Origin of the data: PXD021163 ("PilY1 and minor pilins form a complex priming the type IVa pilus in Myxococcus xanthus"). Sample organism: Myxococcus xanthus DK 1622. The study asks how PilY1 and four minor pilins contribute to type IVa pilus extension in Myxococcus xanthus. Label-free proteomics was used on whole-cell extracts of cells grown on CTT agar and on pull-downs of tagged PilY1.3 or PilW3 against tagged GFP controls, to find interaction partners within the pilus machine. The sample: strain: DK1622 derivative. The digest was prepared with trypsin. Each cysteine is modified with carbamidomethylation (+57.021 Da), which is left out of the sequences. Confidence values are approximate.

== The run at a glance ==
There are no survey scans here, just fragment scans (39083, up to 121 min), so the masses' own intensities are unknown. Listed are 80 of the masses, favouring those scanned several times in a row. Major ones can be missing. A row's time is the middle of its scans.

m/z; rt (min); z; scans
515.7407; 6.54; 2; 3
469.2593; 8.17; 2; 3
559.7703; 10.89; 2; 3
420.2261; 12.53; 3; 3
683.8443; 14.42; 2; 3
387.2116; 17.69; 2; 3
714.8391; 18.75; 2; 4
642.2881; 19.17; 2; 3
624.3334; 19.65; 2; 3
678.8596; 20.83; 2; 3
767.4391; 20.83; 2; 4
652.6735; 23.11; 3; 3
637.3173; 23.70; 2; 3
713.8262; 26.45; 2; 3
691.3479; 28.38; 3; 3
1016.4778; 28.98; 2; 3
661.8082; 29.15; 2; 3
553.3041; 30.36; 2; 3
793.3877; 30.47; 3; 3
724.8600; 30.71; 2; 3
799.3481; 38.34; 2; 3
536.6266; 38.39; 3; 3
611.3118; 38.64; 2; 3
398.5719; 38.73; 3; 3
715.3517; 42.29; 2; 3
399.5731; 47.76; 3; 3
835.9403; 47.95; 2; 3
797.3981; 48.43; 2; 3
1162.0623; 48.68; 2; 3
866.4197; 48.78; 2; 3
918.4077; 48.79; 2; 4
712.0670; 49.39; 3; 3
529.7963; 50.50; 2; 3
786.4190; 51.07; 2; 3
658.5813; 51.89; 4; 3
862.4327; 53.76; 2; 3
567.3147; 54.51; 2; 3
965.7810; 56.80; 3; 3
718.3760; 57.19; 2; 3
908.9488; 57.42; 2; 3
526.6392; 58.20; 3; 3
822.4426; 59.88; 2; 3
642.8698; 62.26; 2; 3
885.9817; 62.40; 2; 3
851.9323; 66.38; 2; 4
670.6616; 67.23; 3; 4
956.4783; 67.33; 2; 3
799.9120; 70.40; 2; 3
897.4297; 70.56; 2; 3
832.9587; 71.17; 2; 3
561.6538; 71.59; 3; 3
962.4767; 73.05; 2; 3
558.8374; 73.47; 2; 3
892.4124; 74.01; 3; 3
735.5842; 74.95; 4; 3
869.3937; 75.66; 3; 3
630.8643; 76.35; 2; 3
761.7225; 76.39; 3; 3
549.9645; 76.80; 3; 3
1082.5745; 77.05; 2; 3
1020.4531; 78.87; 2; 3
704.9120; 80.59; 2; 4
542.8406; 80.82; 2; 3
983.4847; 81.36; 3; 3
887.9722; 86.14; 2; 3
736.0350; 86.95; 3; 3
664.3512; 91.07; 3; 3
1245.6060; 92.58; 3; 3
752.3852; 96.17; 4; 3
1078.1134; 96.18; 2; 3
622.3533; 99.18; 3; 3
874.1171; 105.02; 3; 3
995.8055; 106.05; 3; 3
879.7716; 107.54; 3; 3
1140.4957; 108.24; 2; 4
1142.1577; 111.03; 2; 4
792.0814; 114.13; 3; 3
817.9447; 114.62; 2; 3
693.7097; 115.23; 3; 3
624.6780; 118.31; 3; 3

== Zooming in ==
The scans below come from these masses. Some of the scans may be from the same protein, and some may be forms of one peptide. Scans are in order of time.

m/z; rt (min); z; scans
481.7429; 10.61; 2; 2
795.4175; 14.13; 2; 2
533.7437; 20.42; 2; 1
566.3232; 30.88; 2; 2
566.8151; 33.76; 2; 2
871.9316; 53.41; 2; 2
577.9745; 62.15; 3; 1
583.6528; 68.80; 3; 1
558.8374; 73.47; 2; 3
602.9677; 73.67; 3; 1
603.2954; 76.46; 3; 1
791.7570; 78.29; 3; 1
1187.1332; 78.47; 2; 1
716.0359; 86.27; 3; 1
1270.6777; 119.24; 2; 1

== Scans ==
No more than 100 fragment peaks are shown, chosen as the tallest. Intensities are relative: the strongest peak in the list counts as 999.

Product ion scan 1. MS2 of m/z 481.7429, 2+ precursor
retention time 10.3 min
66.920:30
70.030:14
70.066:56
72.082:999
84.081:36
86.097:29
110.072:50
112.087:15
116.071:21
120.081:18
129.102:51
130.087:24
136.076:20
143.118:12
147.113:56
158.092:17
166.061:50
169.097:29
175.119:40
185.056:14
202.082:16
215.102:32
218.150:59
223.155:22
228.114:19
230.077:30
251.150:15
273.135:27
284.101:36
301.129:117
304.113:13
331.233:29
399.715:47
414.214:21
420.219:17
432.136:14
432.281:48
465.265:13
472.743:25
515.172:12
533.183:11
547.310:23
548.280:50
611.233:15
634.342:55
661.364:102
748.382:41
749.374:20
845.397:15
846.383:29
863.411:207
Peptide candidates:
* VN(deam)NSDTLAK (98%)
Source protein: fructose-bisphosphate aldolase (MXAN_3743, Q1D5Z8)
Labelled peaks: imm V at 72.082, imm K-NH3 at 84.081, imm L/I at 86.097, y1-H2O at 129.102, y1-NH3 at 130.087, y1 at 147.113, internal-NS at 202.082, b2 at 215.102, y2 at 218.150, internal-N(deam)N at 230.077, internal-SDT at 304.113, y3 at 331.233, internal-N(deam)NSD at 432.136, y4 at 432.281, prec-H2O++ at 472.743, y5 at 547.310, y6 at 634.342, y7 at 748.382, y8-H2O at 845.397, y8-NH3 at 846.383, y8 at 863.411

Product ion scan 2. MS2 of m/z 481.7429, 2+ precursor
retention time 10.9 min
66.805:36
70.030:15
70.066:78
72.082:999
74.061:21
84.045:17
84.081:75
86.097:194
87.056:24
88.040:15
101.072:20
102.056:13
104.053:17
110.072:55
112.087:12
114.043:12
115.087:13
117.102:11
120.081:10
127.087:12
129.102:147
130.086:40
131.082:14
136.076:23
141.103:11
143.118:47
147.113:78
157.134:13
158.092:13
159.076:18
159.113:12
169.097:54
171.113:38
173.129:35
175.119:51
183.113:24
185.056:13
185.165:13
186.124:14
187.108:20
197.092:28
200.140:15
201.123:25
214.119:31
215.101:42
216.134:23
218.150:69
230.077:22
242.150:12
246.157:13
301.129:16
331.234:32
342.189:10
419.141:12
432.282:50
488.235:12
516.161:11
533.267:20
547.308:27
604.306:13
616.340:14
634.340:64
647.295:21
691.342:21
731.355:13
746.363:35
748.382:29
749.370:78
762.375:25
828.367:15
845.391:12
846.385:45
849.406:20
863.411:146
The same precursor as scan 1. A modification may sit on another residue here, which would move the fragments between the two sites. Recurring here: that scan's y1, y2, y3, y4, y5, y6 and y8.
Peptide candidates:
* VNN(deam)SDTLAK (75%)
* VN(deam)NSDTLAK (20%)
Source protein: fructose-bisphosphate aldolase (MXAN_3743, Q1D5Z8)
Labelled peaks, taking the likeliest candidate: imm V at 72.082, imm T at 74.061, imm K-NH3 at 84.081, imm L/I at 86.097, imm N at 87.056, imm D at 88.040, y1-H2O at 129.102, y1-NH3 at 130.086, y1 at 147.113, a2 at 186.124, b2-NH3 at 197.092, y2-H2O at 200.140, y2-NH3 at 201.123, b2 at 214.119, y2 at 218.150, internal-NN(deam) at 230.077, y3 at 331.234, internal-N(deam)SDT at 419.141, y4 at 432.282, y5 at 547.308, y6 at 634.340, y7-H2O at 731.355, y7 at 749.370, y8-NH3 at 846.385, y8 at 863.411

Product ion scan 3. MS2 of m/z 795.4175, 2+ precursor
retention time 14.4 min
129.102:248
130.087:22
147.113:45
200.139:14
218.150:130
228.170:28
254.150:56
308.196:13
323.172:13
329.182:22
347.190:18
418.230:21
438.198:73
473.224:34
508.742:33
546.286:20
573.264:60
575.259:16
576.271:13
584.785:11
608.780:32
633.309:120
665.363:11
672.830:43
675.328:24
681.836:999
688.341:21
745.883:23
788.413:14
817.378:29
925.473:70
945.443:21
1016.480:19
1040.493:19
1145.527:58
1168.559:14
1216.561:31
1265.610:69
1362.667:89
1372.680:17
Peptide candidates:
* VKPPQDHIEQAEAK (99%)
Source protein: fructose-bisphosphate aldolase (MXAN_3743, Q1D5Z8)
Labelled peaks: y1-H2O at 129.102, y1-NH3 at 130.087, y1 at 147.113, y2-H2O at 200.139, y2 at 218.150, b2 at 228.170, b3-NH3 at 308.196, internal-PPQ at 323.172, y3-H2O at 329.182, y3 at 347.190, y4 at 418.230, internal-PPQD at 438.198, y5 at 546.286, internal-PPQDH at 575.259, y10-NH3++ at 576.271, y10++ at 584.785, y11++ at 633.309, b6 at 665.363, y12-H2O++ at 672.830, y6 at 675.328, y12++ at 681.836, internal-PPQDHI at 688.341, y13++ at 745.883, y7 at 788.413, y8 at 925.473, y9 at 1040.493, y10 at 1168.559, y11 at 1265.610, y12 at 1362.667, b12 at 1372.680

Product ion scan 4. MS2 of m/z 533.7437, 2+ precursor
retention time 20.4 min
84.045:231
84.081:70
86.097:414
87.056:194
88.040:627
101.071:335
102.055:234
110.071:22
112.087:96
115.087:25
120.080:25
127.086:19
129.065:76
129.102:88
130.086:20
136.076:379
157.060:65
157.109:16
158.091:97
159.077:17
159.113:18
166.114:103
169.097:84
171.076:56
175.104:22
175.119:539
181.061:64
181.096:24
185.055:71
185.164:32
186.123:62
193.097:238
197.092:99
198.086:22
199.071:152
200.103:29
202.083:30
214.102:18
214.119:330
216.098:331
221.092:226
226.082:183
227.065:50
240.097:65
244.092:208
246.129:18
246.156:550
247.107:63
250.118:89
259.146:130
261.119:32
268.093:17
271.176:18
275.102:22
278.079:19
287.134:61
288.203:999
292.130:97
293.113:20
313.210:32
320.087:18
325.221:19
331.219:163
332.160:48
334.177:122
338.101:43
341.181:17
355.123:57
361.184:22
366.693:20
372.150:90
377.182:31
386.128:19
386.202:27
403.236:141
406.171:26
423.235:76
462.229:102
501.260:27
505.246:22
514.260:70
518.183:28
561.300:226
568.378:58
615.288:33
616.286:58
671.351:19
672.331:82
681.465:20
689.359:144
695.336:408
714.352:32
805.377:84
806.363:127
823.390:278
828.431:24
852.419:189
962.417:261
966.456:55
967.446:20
Peptide candidates:
* NEQYEDLR (99%)
Source protein: fructose-bisphosphate aldolase (MXAN_3743, Q1D5Z8)
Labelled peaks: imm E-H2O at 84.045, imm L/I at 86.097, a1 at 87.056, imm D at 88.040, imm Q at 101.071, imm E at 102.055, imm R-NH3 at 112.087, imm Y at 136.076, y1-H2O at 157.109, y1-NH3 at 158.091, y1 at 175.119, a2 at 216.098, b2-H2O at 226.082, b2-NH3 at 227.065, b2 at 244.092, y2-NH3 at 271.176, internal-YE-H2O at 275.102, y2 at 288.203, internal-QY at 292.130, internal-YE at 293.113, b3-NH3 at 355.123, b3 at 372.150, y3-NH3 at 386.202, y4-H2O at 514.260, b4-NH3 at 518.183, y5 at 695.336, y6-H2O at 805.377, y6-NH3 at 806.363, y6 at 823.390

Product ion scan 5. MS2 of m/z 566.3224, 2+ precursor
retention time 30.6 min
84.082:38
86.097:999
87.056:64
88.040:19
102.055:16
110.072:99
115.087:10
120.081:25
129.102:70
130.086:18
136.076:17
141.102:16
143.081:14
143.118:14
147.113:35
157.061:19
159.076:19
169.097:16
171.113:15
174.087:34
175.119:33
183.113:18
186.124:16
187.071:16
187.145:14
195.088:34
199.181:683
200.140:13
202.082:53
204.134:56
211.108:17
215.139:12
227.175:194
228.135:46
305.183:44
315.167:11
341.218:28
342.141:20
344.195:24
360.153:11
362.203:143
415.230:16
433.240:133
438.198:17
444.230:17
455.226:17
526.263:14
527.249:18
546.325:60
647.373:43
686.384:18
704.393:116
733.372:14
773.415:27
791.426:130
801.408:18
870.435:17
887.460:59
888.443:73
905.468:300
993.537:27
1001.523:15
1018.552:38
Peptide candidates:
* LLNSGTLAGTGK (99%)
Source protein: fructose-bisphosphate aldolase (MXAN_3743, Q1D5Z8)
Labelled peaks: imm K-NH3 at 84.082, imm L/I at 86.097, imm N at 87.056, y1-H2O at 129.102, y1-NH3 at 130.086, y1 at 147.113, internal-GT at 159.076, internal-NS-CO at 174.087, y2-H2O at 186.124, internal-TL-CO at 187.145, a2 at 199.181, internal-LN-CO at 200.140, internal-NS at 202.082, y2 at 204.134, internal-TL at 215.139, b2 at 227.175, internal-LN at 228.135, y3 at 305.183, internal-LNS at 315.167, b3 at 341.218, y4-H2O at 344.195, internal-NSGT at 360.153, y4 at 362.203, y5-H2O at 415.230, y5 at 433.240, y10-H2O++ at 444.230, y6 at 546.325, y7 at 647.373, y8-H2O at 686.384, y8 at 704.393, y9-H2O at 773.415, y9 at 791.426, y10-H2O at 887.460, y10-NH3 at 888.443, y10 at 905.468, y11-NH3 at 1001.523, y11 at 1018.552

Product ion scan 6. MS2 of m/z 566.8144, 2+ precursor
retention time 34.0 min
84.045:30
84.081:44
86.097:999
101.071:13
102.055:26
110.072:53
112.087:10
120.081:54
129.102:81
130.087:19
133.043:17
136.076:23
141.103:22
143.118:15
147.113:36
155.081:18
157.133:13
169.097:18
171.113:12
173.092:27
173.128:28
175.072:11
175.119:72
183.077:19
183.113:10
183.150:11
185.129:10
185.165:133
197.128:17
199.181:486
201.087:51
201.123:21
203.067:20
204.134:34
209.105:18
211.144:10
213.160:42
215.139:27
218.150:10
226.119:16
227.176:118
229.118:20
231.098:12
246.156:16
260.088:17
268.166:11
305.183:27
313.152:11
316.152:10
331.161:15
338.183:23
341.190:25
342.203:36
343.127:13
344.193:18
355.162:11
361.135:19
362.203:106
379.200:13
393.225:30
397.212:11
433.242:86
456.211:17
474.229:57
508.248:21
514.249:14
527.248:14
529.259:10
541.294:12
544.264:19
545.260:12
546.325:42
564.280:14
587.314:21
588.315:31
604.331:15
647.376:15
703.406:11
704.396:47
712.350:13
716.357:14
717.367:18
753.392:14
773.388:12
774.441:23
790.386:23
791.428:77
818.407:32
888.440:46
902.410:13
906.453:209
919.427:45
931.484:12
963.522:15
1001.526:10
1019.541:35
Relative to scan 5, the neutral mass is about 0.98 Da heavier. The peaks in common include scan 5's y2, y3, y4, y5, y6, y7, y8 and y9. Moved by the same mass: that scan's b3 to 342.203, y10 to 906.453, y11 to 1019.541.
Peptide candidates:
* LLN(deam)SGTLAGTGK (99%)
Source protein: fructose-bisphosphate aldolase (MXAN_3743, Q1D5Z8)
Labelled peaks: imm K-NH3 at 84.081, imm L/I at 86.097, y1-H2O at 129.102, y1-NH3 at 130.087, y1 at 147.113, internal-LA-CO at 157.133, internal-N(deam)S-CO at 175.072, internal-LA at 185.129, internal-TL-H2O at 197.128, a2 at 199.181, internal-LN(deam)-CO at 201.123, internal-N(deam)S at 203.067, y2 at 204.134, internal-TL at 215.139, b2 at 227.176, internal-LN(deam) at 229.118, internal-N(deam)SG at 260.088, y3 at 305.183, internal-LN(deam)S at 316.152, b3 at 342.203, y4-H2O at 344.193, internal-N(deam)SGT at 361.135, y4 at 362.203, y5 at 433.242, y6 at 546.325, y7 at 647.376, y8 at 704.396, y9 at 791.428, y10-H2O at 888.440, y10 at 906.453, y11-H2O at 1001.526, y11 at 1019.541

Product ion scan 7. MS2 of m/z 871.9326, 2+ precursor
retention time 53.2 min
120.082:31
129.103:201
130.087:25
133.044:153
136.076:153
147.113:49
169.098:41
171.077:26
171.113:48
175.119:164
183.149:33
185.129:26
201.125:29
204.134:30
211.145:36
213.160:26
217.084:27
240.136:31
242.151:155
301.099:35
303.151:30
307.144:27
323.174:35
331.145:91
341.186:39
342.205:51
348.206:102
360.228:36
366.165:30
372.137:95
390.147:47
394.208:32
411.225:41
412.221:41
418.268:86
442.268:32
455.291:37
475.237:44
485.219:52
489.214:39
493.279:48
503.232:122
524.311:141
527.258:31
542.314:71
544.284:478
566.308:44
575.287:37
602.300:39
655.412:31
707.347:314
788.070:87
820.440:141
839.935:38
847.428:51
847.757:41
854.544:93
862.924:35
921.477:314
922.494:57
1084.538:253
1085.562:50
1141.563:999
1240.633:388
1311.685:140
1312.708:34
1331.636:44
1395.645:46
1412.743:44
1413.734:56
Peptide candidates:
* LGCTAVGYTIYPGSGAR (99%)
Source protein: fructose-bisphosphate aldolase (MXAN_3743, Q1D5Z8)
Labelled peaks: imm C(cam) at 133.044, imm Y at 136.076, b2 at 171.113, y1 at 175.119, a3 at 303.151, b3 at 331.145, internal-GCTA at 390.147, a5 at 475.237, b5-H2O at 485.219, b5 at 503.232, y6-NH3 at 527.258, y6 at 544.284, b6 at 602.300, y7 at 707.347, y8 at 820.440, prec-H2O++ at 862.924, y9 at 921.477, y10 at 1084.538, y11 at 1141.563, y12 at 1240.633, y13 at 1311.685, y14 at 1412.743

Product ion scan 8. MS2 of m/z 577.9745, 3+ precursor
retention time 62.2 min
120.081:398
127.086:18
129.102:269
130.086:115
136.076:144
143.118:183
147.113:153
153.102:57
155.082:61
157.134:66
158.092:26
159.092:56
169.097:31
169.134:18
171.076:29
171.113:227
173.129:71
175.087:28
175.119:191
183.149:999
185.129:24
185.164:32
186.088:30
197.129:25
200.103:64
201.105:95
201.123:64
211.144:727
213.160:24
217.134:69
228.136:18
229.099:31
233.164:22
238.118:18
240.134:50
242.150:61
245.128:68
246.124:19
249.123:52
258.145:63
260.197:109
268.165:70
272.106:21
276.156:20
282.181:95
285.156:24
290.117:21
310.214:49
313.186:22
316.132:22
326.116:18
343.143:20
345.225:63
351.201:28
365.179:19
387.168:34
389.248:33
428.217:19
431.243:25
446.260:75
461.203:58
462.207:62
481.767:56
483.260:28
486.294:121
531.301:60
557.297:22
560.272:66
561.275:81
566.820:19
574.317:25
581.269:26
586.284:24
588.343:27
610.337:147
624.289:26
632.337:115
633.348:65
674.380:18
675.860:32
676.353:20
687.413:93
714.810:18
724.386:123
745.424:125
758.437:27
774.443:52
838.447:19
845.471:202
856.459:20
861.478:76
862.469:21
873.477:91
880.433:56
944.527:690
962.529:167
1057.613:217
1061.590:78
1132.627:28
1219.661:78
Peptide candidates:
* VANPMSAVTSSVKDAVR (99%)
Source protein: fructose-bisphosphate aldolase (MXAN_3743, Q1D5Z8)
Labelled peaks: a2 at 143.118, b2-H2O at 153.102, y1-NH3 at 158.092, b2 at 171.113, y1 at 175.119, internal-SAV-H2O at 240.134, internal-SAV at 258.145, internal-MSA-H2O at 272.106, b3 at 285.156, internal-MSA at 290.117, internal-PMS at 316.132, internal-NPM at 343.143, y3 at 345.225, b4-NH3 at 365.179, internal-PMSA at 387.168, y8++ at 431.243, y9++ at 481.767, y14+++ at 483.260, y10++ at 531.301, y11++ at 566.820, y5 at 588.343, y12++ at 610.337, y13++ at 675.860, y6 at 687.413, y14++ at 724.386, y7 at 774.443, y8 at 861.478, y9-H2O at 944.527, y9 at 962.529, y10 at 1061.590, y11 at 1132.627, y12 at 1219.661

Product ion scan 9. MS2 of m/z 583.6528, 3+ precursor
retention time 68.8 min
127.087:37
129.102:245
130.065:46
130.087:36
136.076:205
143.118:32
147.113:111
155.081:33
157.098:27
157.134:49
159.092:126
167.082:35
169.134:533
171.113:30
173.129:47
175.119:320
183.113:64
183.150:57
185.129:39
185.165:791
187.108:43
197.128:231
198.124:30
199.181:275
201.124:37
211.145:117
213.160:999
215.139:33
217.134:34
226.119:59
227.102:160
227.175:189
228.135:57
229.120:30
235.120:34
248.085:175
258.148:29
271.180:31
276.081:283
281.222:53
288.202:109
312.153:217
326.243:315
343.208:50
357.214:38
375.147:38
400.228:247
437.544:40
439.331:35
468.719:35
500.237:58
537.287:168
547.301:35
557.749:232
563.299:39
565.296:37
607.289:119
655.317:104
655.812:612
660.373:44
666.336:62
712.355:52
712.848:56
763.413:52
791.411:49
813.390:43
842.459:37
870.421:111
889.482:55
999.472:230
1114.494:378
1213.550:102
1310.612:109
Peptide candidates:
* LVILPVDQ(deam)GFEHGPAR (99%)
Source protein: fructose-bisphosphate aldolase (MXAN_3743, Q1D5Z8)
Labelled peaks: internal-GP-CO at 127.087, internal-GP at 155.081, internal-PV-CO at 169.134, y1 at 175.119, internal-LP-CO at 183.150, a2 at 185.165, internal-PV at 197.128, internal-IL-CO at 199.181, internal-LP at 211.145, b2 at 213.160, internal-GPA at 226.119, internal-IL at 227.175, internal-PVD at 312.153, b3 at 326.243, y3 at 343.208, y4 at 400.228, b4 at 439.331, y9++ at 500.237, y5 at 537.287, y10++ at 557.749, y11++ at 607.289, y12++ at 655.812, y6 at 666.336, y13++ at 712.355, y7 at 813.390, y8 at 870.421, y9 at 999.472, y10 at 1114.494, y11 at 1213.550, y12 at 1310.612

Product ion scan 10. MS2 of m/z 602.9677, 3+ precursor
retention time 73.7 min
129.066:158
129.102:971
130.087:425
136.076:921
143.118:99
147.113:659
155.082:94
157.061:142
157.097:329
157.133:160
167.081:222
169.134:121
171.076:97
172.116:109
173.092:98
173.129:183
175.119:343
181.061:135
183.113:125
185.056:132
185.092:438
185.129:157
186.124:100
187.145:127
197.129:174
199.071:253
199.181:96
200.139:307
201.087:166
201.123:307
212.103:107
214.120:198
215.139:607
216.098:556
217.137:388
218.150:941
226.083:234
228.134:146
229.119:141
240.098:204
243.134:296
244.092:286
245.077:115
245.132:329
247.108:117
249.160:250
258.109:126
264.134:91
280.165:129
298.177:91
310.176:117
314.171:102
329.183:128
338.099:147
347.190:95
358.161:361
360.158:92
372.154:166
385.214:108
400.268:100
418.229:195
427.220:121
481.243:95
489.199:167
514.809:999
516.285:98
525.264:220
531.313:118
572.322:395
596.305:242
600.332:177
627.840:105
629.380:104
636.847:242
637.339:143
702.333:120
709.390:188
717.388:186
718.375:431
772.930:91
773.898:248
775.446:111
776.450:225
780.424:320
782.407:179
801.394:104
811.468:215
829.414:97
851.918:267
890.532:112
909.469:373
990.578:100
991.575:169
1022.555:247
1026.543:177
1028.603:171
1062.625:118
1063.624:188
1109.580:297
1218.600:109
Relative to scan 4, the neutral mass is about 740.41 Da heavier. The peaks in common include that scan's b2 and b3. Shifted by that mass: that scan's y2 to 1028.603 (y9 here).
Peptide candidates:
* NEQYEDLRDIIAEAK (99%)
Source protein: fructose-bisphosphate aldolase (MXAN_3743, Q1D5Z8)
Labelled peaks: y1-H2O at 129.102, y1-NH3 at 130.087, imm Y at 136.076, y1 at 147.113, y2-H2O at 200.139, y2-NH3 at 201.123, a2 at 216.098, y2 at 218.150, b2-H2O at 226.083, b2 at 244.092, internal-IAE at 314.171, y3-H2O at 329.183, y3 at 347.190, internal-EDL at 358.161, b3 at 372.154, y4 at 418.229, y9++ at 514.809, y5 at 531.313, y10++ at 572.322, y11-H2O++ at 627.840, y11++ at 636.847, y12++ at 718.375, y13-NH3++ at 773.898, y13++ at 782.407, y9 at 1028.603

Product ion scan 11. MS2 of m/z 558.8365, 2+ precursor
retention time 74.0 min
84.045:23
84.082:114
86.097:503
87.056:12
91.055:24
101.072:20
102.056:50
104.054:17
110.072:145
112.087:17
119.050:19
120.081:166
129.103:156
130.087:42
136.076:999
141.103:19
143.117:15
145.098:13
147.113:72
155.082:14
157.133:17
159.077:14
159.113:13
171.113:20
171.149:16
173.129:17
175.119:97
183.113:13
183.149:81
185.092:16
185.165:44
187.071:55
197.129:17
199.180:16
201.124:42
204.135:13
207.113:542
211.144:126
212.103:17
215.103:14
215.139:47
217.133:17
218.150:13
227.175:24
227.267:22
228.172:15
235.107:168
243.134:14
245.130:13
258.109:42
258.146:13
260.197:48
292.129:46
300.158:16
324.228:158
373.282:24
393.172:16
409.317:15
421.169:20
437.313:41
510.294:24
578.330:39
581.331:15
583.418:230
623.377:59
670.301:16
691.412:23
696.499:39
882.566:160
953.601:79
Peptide candidates:
* YAGEIPLILK (99%)
Source protein: fructose-bisphosphate aldolase (MXAN_3743, Q1D5Z8)
Labelled peaks: imm E-H2O at 84.045, imm K-NH3 at 84.082, imm L/I at 86.097, imm E at 102.056, y1-H2O at 129.103, y1-NH3 at 130.087, imm Y at 136.076, y1 at 147.113, internal-GE-CO at 159.077, internal-IP-CO at 183.149, internal-GE at 187.071, internal-LI-CO at 199.180, a2 at 207.113, internal-IP at 211.144, internal-EI-CO at 215.139, internal-LI at 227.175, b2 at 235.107, internal-EI at 243.134, internal-AGE at 258.109, y2 at 260.197, b3 at 292.129, internal-GEI at 300.158, internal-IPL at 324.228, y3 at 373.282, b4 at 421.169, internal-IPLI at 437.313, y5 at 583.418, y6 at 696.499, y8 at 882.566, y9 at 953.601

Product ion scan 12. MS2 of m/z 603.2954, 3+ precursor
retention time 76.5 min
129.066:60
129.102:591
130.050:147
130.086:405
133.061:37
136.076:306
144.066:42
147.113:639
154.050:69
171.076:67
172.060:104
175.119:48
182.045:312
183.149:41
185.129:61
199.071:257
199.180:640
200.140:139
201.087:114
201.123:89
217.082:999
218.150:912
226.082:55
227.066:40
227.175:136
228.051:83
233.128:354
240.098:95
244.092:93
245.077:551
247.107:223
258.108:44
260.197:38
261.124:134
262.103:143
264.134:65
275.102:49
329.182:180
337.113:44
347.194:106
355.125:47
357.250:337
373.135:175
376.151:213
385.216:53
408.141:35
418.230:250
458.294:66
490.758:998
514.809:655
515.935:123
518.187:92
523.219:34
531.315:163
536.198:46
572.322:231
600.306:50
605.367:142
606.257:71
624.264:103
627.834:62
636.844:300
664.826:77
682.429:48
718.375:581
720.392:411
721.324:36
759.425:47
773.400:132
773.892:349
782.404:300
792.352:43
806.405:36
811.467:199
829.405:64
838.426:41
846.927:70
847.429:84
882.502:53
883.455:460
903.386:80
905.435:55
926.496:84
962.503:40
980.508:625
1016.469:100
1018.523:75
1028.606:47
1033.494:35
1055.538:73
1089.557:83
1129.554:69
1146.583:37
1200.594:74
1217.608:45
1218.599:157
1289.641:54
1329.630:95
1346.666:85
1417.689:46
Against scan 10, the neutral mass is about 0.98 Da heavier. Shared peaks include that scan's y4, y5, y9, y9++, y10++, y11++, y12++ and y13++. Moved by the same mass: that scan's b2 to 245.077, b3 to 373.135.
Peptide candidates:
* N(deam)EQYEDLRDIIAEAK (98%)
Source protein: fructose-bisphosphate aldolase (MXAN_3743, Q1D5Z8)
Labelled peaks: y1-H2O at 129.102, y1-NH3 at 130.086, imm Y at 136.076, y1 at 147.113, internal-IA at 185.129, internal-II-CO at 199.180, y2-H2O at 200.140, internal-AE at 201.087, y2-NH3 at 201.123, a2 at 217.082, y2 at 218.150, b2-H2O at 227.066, internal-II at 227.175, b2-NH3 at 228.051, internal-EQ-H2O at 240.098, b2 at 245.077, internal-EQ at 258.108, y3-H2O at 329.182, y3 at 347.194, b3-H2O at 355.125, b3 at 373.135, internal-DLR at 385.216, internal-YED at 408.141, y4 at 418.230, y9++ at 514.809, b4-H2O at 518.187, y5 at 531.315, b4 at 536.198, y10++ at 572.322, y11-H2O++ at 627.834, y11++ at 636.844, y12++ at 718.375, y7 at 759.425, y13-H2O++ at 773.400, y13-NH3++ at 773.892, y13++ at 782.404, y14++ at 846.927, y14++ 13C at 847.429, y9 at 1028.606

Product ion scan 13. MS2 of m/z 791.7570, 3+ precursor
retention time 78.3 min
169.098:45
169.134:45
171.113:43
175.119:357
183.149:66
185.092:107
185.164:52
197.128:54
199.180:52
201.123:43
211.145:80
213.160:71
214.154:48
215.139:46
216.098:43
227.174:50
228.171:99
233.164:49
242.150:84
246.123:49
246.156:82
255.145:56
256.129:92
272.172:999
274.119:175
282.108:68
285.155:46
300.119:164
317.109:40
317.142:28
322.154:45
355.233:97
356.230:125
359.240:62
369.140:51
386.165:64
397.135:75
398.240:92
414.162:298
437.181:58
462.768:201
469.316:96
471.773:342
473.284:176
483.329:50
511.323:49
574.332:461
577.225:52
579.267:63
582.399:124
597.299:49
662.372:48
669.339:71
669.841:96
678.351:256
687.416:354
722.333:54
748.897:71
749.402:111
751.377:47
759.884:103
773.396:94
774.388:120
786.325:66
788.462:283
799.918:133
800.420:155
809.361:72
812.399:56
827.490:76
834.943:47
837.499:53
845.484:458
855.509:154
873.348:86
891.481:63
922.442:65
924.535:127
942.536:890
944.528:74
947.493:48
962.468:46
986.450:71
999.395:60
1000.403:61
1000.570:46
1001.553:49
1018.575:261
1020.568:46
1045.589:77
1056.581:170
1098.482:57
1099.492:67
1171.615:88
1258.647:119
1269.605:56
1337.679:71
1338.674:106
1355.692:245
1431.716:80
Peptide candidates:
* VKQILSWYPSDNPGTLTNLAR (99%)
Source protein: fructose-bisphosphate aldolase (MXAN_3743, Q1D5Z8)
Labelled peaks: y1 at 175.119, internal-PS at 185.092, internal-TL-H2O at 197.128, internal-IL-CO at 199.180, internal-LS at 201.123, b2-NH3 at 211.145, internal-QI-CO at 214.154, internal-TL at 215.139, internal-TN at 216.098, internal-IL at 227.174, b2 at 228.171, internal-QI at 242.150, internal-SW-CO at 246.123, y2 at 246.156, internal-PGT at 256.129, internal-SW at 274.119, internal-PSD-H2O at 282.108, internal-PSD at 300.119, internal-SDN at 317.109, internal-QIL at 355.233, b3 at 356.230, y3 at 359.240, internal-PSDN at 414.162, internal-SWY at 437.181, y9-H2O++ at 462.768, b4 at 469.316, y9++ at 471.773, y4 at 473.284, internal-KQIL at 483.329, y5 at 574.332, b5 at 582.399, y13-H2O++ at 669.339, y13-NH3++ at 669.841, y13++ at 678.351, y6 at 687.416, y14++ at 759.884, y7 at 788.462, b7-H2O at 837.499, y8 at 845.484, b7 at 855.509, y9-H2O at 924.535, y9 at 942.536, b8-H2O at 1000.570, b8-NH3 at 1001.553, b8 at 1018.575, y10 at 1056.581, y11 at 1171.615, y12 at 1258.647, y13-H2O at 1337.679, y13-NH3 at 1338.674, y13 at 1355.692, b12 at 1431.716

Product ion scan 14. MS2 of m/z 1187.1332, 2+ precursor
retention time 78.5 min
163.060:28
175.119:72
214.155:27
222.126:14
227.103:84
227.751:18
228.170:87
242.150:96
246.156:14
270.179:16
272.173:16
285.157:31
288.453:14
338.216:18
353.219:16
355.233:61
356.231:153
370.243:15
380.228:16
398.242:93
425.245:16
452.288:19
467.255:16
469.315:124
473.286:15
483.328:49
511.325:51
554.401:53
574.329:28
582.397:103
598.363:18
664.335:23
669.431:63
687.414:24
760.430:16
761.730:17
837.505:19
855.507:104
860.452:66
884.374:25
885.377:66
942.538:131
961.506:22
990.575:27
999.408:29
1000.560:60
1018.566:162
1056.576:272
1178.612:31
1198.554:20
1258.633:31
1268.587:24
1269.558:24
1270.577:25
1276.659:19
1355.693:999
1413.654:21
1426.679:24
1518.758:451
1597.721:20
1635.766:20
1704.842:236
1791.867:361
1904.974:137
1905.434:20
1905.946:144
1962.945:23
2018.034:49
Same neutral mass as scan 13, at another charge and at about the same time. Recurring here: that scan's y2, y4, y5, y6, y9, y10, y12 and y13.
Peptide candidates:
* VKQILSWYPSDNPGTLTNLAR (99%)
Source protein: fructose-bisphosphate aldolase (MXAN_3743, Q1D5Z8)
Labelled peaks: y1 at 175.119, internal-QI-CO at 214.155, b2 at 228.170, internal-QI at 242.150, y2 at 246.156, b3-H2O at 338.216, internal-QIL at 355.233, b3 at 356.231, internal-KQI at 370.243, b4-NH3 at 452.288, b4 at 469.315, y4 at 473.286, internal-KQIL at 483.328, a5 at 554.401, y5 at 574.329, b5 at 582.397, b6 at 669.431, y6 at 687.414, b7-H2O at 837.505, b7 at 855.507, y9 at 942.538, a8 at 990.575, b8-H2O at 1000.560, b8 at 1018.566, y10 at 1056.576, prec-NH3++ at 1178.612, y12 at 1258.633, y13 at 1355.693, y14 at 1518.758, y15 at 1704.842, y16 at 1791.867, y17 at 1904.974, y18 at 2018.034

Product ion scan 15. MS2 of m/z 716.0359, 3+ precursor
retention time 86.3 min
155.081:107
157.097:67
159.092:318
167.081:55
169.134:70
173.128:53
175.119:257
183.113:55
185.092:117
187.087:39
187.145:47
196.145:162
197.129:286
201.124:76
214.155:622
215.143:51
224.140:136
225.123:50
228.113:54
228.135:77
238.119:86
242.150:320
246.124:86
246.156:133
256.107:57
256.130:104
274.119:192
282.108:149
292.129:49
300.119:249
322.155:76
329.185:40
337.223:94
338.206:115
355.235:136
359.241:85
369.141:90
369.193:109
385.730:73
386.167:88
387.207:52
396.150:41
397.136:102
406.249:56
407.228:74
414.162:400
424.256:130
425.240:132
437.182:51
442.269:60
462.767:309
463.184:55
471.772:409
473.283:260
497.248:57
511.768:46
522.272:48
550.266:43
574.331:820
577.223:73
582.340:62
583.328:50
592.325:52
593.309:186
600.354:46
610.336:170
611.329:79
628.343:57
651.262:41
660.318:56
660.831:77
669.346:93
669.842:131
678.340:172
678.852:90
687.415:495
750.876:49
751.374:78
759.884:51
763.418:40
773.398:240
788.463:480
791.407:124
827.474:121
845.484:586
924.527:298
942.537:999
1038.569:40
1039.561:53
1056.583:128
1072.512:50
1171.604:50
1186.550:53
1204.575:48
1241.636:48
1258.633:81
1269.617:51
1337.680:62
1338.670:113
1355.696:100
Compared with scan 13, this peptide measures about 227.16 Da lighter. Recurring here: that scan's y8, y9, y9++, y10, y11, y12, y13 and y14++. Moved by the same mass: that scan's b4 to 242.150 (b2 here), b5 to 355.235 (b3 here), b7 to 628.343 (b5 here), b8 to 791.407 (b6 here), b12 to 1204.575 (b10 here).
Peptide candidates:
* QILSWYPSDNPGTLTNLAR (99%)
Source protein: fructose-bisphosphate aldolase (MXAN_3743, Q1D5Z8)
Labelled peaks: internal-PG at 155.081, internal-PS-CO at 157.097, imm W at 159.092, internal-PS-H2O at 167.081, internal-LS-CO at 173.128, y1 at 175.119, internal-LS-H2O at 183.113, internal-PS at 185.092, internal-LS at 201.124, a2 at 214.155, b2-H2O at 224.140, b2-NH3 at 225.123, internal-NL at 228.135, internal-PGT-H2O at 238.119, b2 at 242.150, internal-SW-CO at 246.124, y2 at 246.156, internal-SW-H2O at 256.107, internal-PGT at 256.130, internal-SW at 274.119, internal-PSD-H2O at 282.108, internal-PSD at 300.119, internal-LTN at 329.185, b3-H2O at 337.223, b3-NH3 at 338.206, b3 at 355.235, y3 at 359.241, y7-H2O++ at 385.730, internal-PSDN at 414.162, b4-H2O at 424.256, b4-NH3 at 425.240, internal-SWY at 437.182, b4 at 442.269, y9-H2O++ at 462.767, internal-YPSD at 463.184, y9++ at 471.772, y4 at 473.283, internal-LSWY at 550.266, y5 at 574.331, a5 at 600.354, b5-H2O at 610.336, b5 at 628.343, y13-H2O++ at 669.346, y13-NH3++ at 669.842, y6 at 687.415, y14-H2O++ at 750.876, y14-NH3++ at 751.374, y14++ at 759.884, a6 at 763.418, b6-H2O at 773.398, y7 at 788.463, b6 at 791.407, y8-H2O at 827.474, y8 at 845.484, y9-H2O at 924.527, y9 at 942.537, y10-H2O at 1038.569, y10-NH3 at 1039.561, y10 at 1056.583, b9-H2O at 1072.512, y11 at 1171.604, b10-H2O at 1186.550, b10 at 1204.575, y12 at 1258.633, y13-H2O at 1337.680, y13-NH3 at 1338.670, y13 at 1355.696

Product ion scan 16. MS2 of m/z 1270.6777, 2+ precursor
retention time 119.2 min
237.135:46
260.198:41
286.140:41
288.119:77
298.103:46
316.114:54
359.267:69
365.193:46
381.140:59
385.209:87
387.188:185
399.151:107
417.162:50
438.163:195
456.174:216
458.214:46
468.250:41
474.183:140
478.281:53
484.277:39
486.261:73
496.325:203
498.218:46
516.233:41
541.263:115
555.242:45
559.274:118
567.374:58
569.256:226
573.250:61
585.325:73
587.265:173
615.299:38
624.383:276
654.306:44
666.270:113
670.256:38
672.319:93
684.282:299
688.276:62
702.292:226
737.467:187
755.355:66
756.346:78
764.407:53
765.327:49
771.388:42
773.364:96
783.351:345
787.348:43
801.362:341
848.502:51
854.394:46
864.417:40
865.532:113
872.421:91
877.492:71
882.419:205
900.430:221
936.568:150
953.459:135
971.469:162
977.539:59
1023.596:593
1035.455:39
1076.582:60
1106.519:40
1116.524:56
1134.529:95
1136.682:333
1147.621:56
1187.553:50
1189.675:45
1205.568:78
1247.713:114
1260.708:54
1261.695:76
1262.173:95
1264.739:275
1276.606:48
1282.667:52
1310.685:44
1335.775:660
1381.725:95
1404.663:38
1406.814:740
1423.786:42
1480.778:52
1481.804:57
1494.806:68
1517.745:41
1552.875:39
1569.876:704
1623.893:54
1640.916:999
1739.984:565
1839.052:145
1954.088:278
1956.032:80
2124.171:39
Peptide candidates:
* EGETGIDVVAYAAQISAQLGAHVIK (99%)
Source protein: fructose-bisphosphate aldolase (MXAN_3743, Q1D5Z8)
Labelled peaks: internal-HV at 237.135, y2 at 260.198, internal-GID at 286.140, a3 at 288.119, b3-H2O at 298.103, b3 at 316.114, y3 at 359.267, internal-GAHV at 365.193, internal-GIDV at 385.209, internal-TGID at 387.188, b4-H2O at 399.151, b4 at 417.162, b5-H2O at 456.174, b5 at 474.183, y4 at 496.325, a6 at 559.274, b6-H2O at 569.256, b6 at 587.265, y6 at 624.383, b7-H2O at 684.282, b7 at 702.292, y7 at 737.467, a8 at 773.364, b8-H2O at 783.351, b8 at 801.362, y8-NH3 at 848.502, y8 at 865.532, b9-H2O at 882.419, b9 at 900.430, y9 at 936.568, b10-H2O at 953.459, b10 at 971.469, y19++ at 977.539, y10 at 1023.596, b11-H2O at 1116.524, b11 at 1134.529, y11 at 1136.682, b12-H2O at 1187.553, b12 at 1205.568, y12-NH3 at 1247.713, y12 at 1264.739, b13 at 1276.606, y13 at 1335.775, b14 at 1404.663, y14 at 1406.814, b15 at 1517.745, y15 at 1569.876, y16-NH3 at 1623.893, y16 at 1640.916, y17 at 1739.984, y18 at 1839.052, y19 at 1954.088, y21 at 2124.171

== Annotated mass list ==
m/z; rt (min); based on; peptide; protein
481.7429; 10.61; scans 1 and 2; VN(deam)NSDTLAK; fructose-bisphosphate aldolase (Q1D5Z8)
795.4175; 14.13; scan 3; VKPPQDHIEQAEAK; fructose-bisphosphate aldolase (Q1D5Z8)
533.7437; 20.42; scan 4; NEQYEDLR; fructose-bisphosphate aldolase (Q1D5Z8)
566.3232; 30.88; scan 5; LLNSGTLAGTGK; fructose-bisphosphate aldolase (Q1D5Z8)
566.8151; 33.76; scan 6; LLN(deam)SGTLAGTGK; fructose-bisphosphate aldolase (Q1D5Z8)
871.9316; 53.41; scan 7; LGCTAVGYTIYPGSGAR; fructose-bisphosphate aldolase (Q1D5Z8)
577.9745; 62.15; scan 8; VANPMSAVTSSVKDAVR; fructose-bisphosphate aldolase (Q1D5Z8)
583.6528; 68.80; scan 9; LVILPVDQ(deam)GFEHGPAR; fructose-bisphosphate aldolase (Q1D5Z8)
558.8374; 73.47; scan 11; YAGEIPLILK; fructose-bisphosphate aldolase (Q1D5Z8)
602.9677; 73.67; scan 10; NEQYEDLRDIIAEAK; fructose-bisphosphate aldolase (Q1D5Z8)
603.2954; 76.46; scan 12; N(deam)EQYEDLRDIIAEAK; fructose-bisphosphate aldolase (Q1D5Z8)
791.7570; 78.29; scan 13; VKQILSWYPSDNPGTLTNLAR; fructose-bisphosphate aldolase (Q1D5Z8)
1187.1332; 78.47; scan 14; VKQILSWYPSDNPGTLTNLAR; fructose-bisphosphate aldolase (Q1D5Z8)
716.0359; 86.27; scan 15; QILSWYPSDNPGTLTNLAR; fructose-bisphosphate aldolase (Q1D5Z8)
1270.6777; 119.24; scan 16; EGETGIDVVAYAAQISAQLGAHVIK; fructose-bisphosphate aldolase (Q1D5Z8)

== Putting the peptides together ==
- Scans 1, 2, 3, 4, 5, 6, 7, 8, 9, 10, 11, 12, 13, 14, 15 and 16: 12 peptides of fructose-bisphosphate aldolase (MXAN_3743, Q1D5Z8). These scans cover residues 24-72, 112-179 and 198-236 of its 324 residues.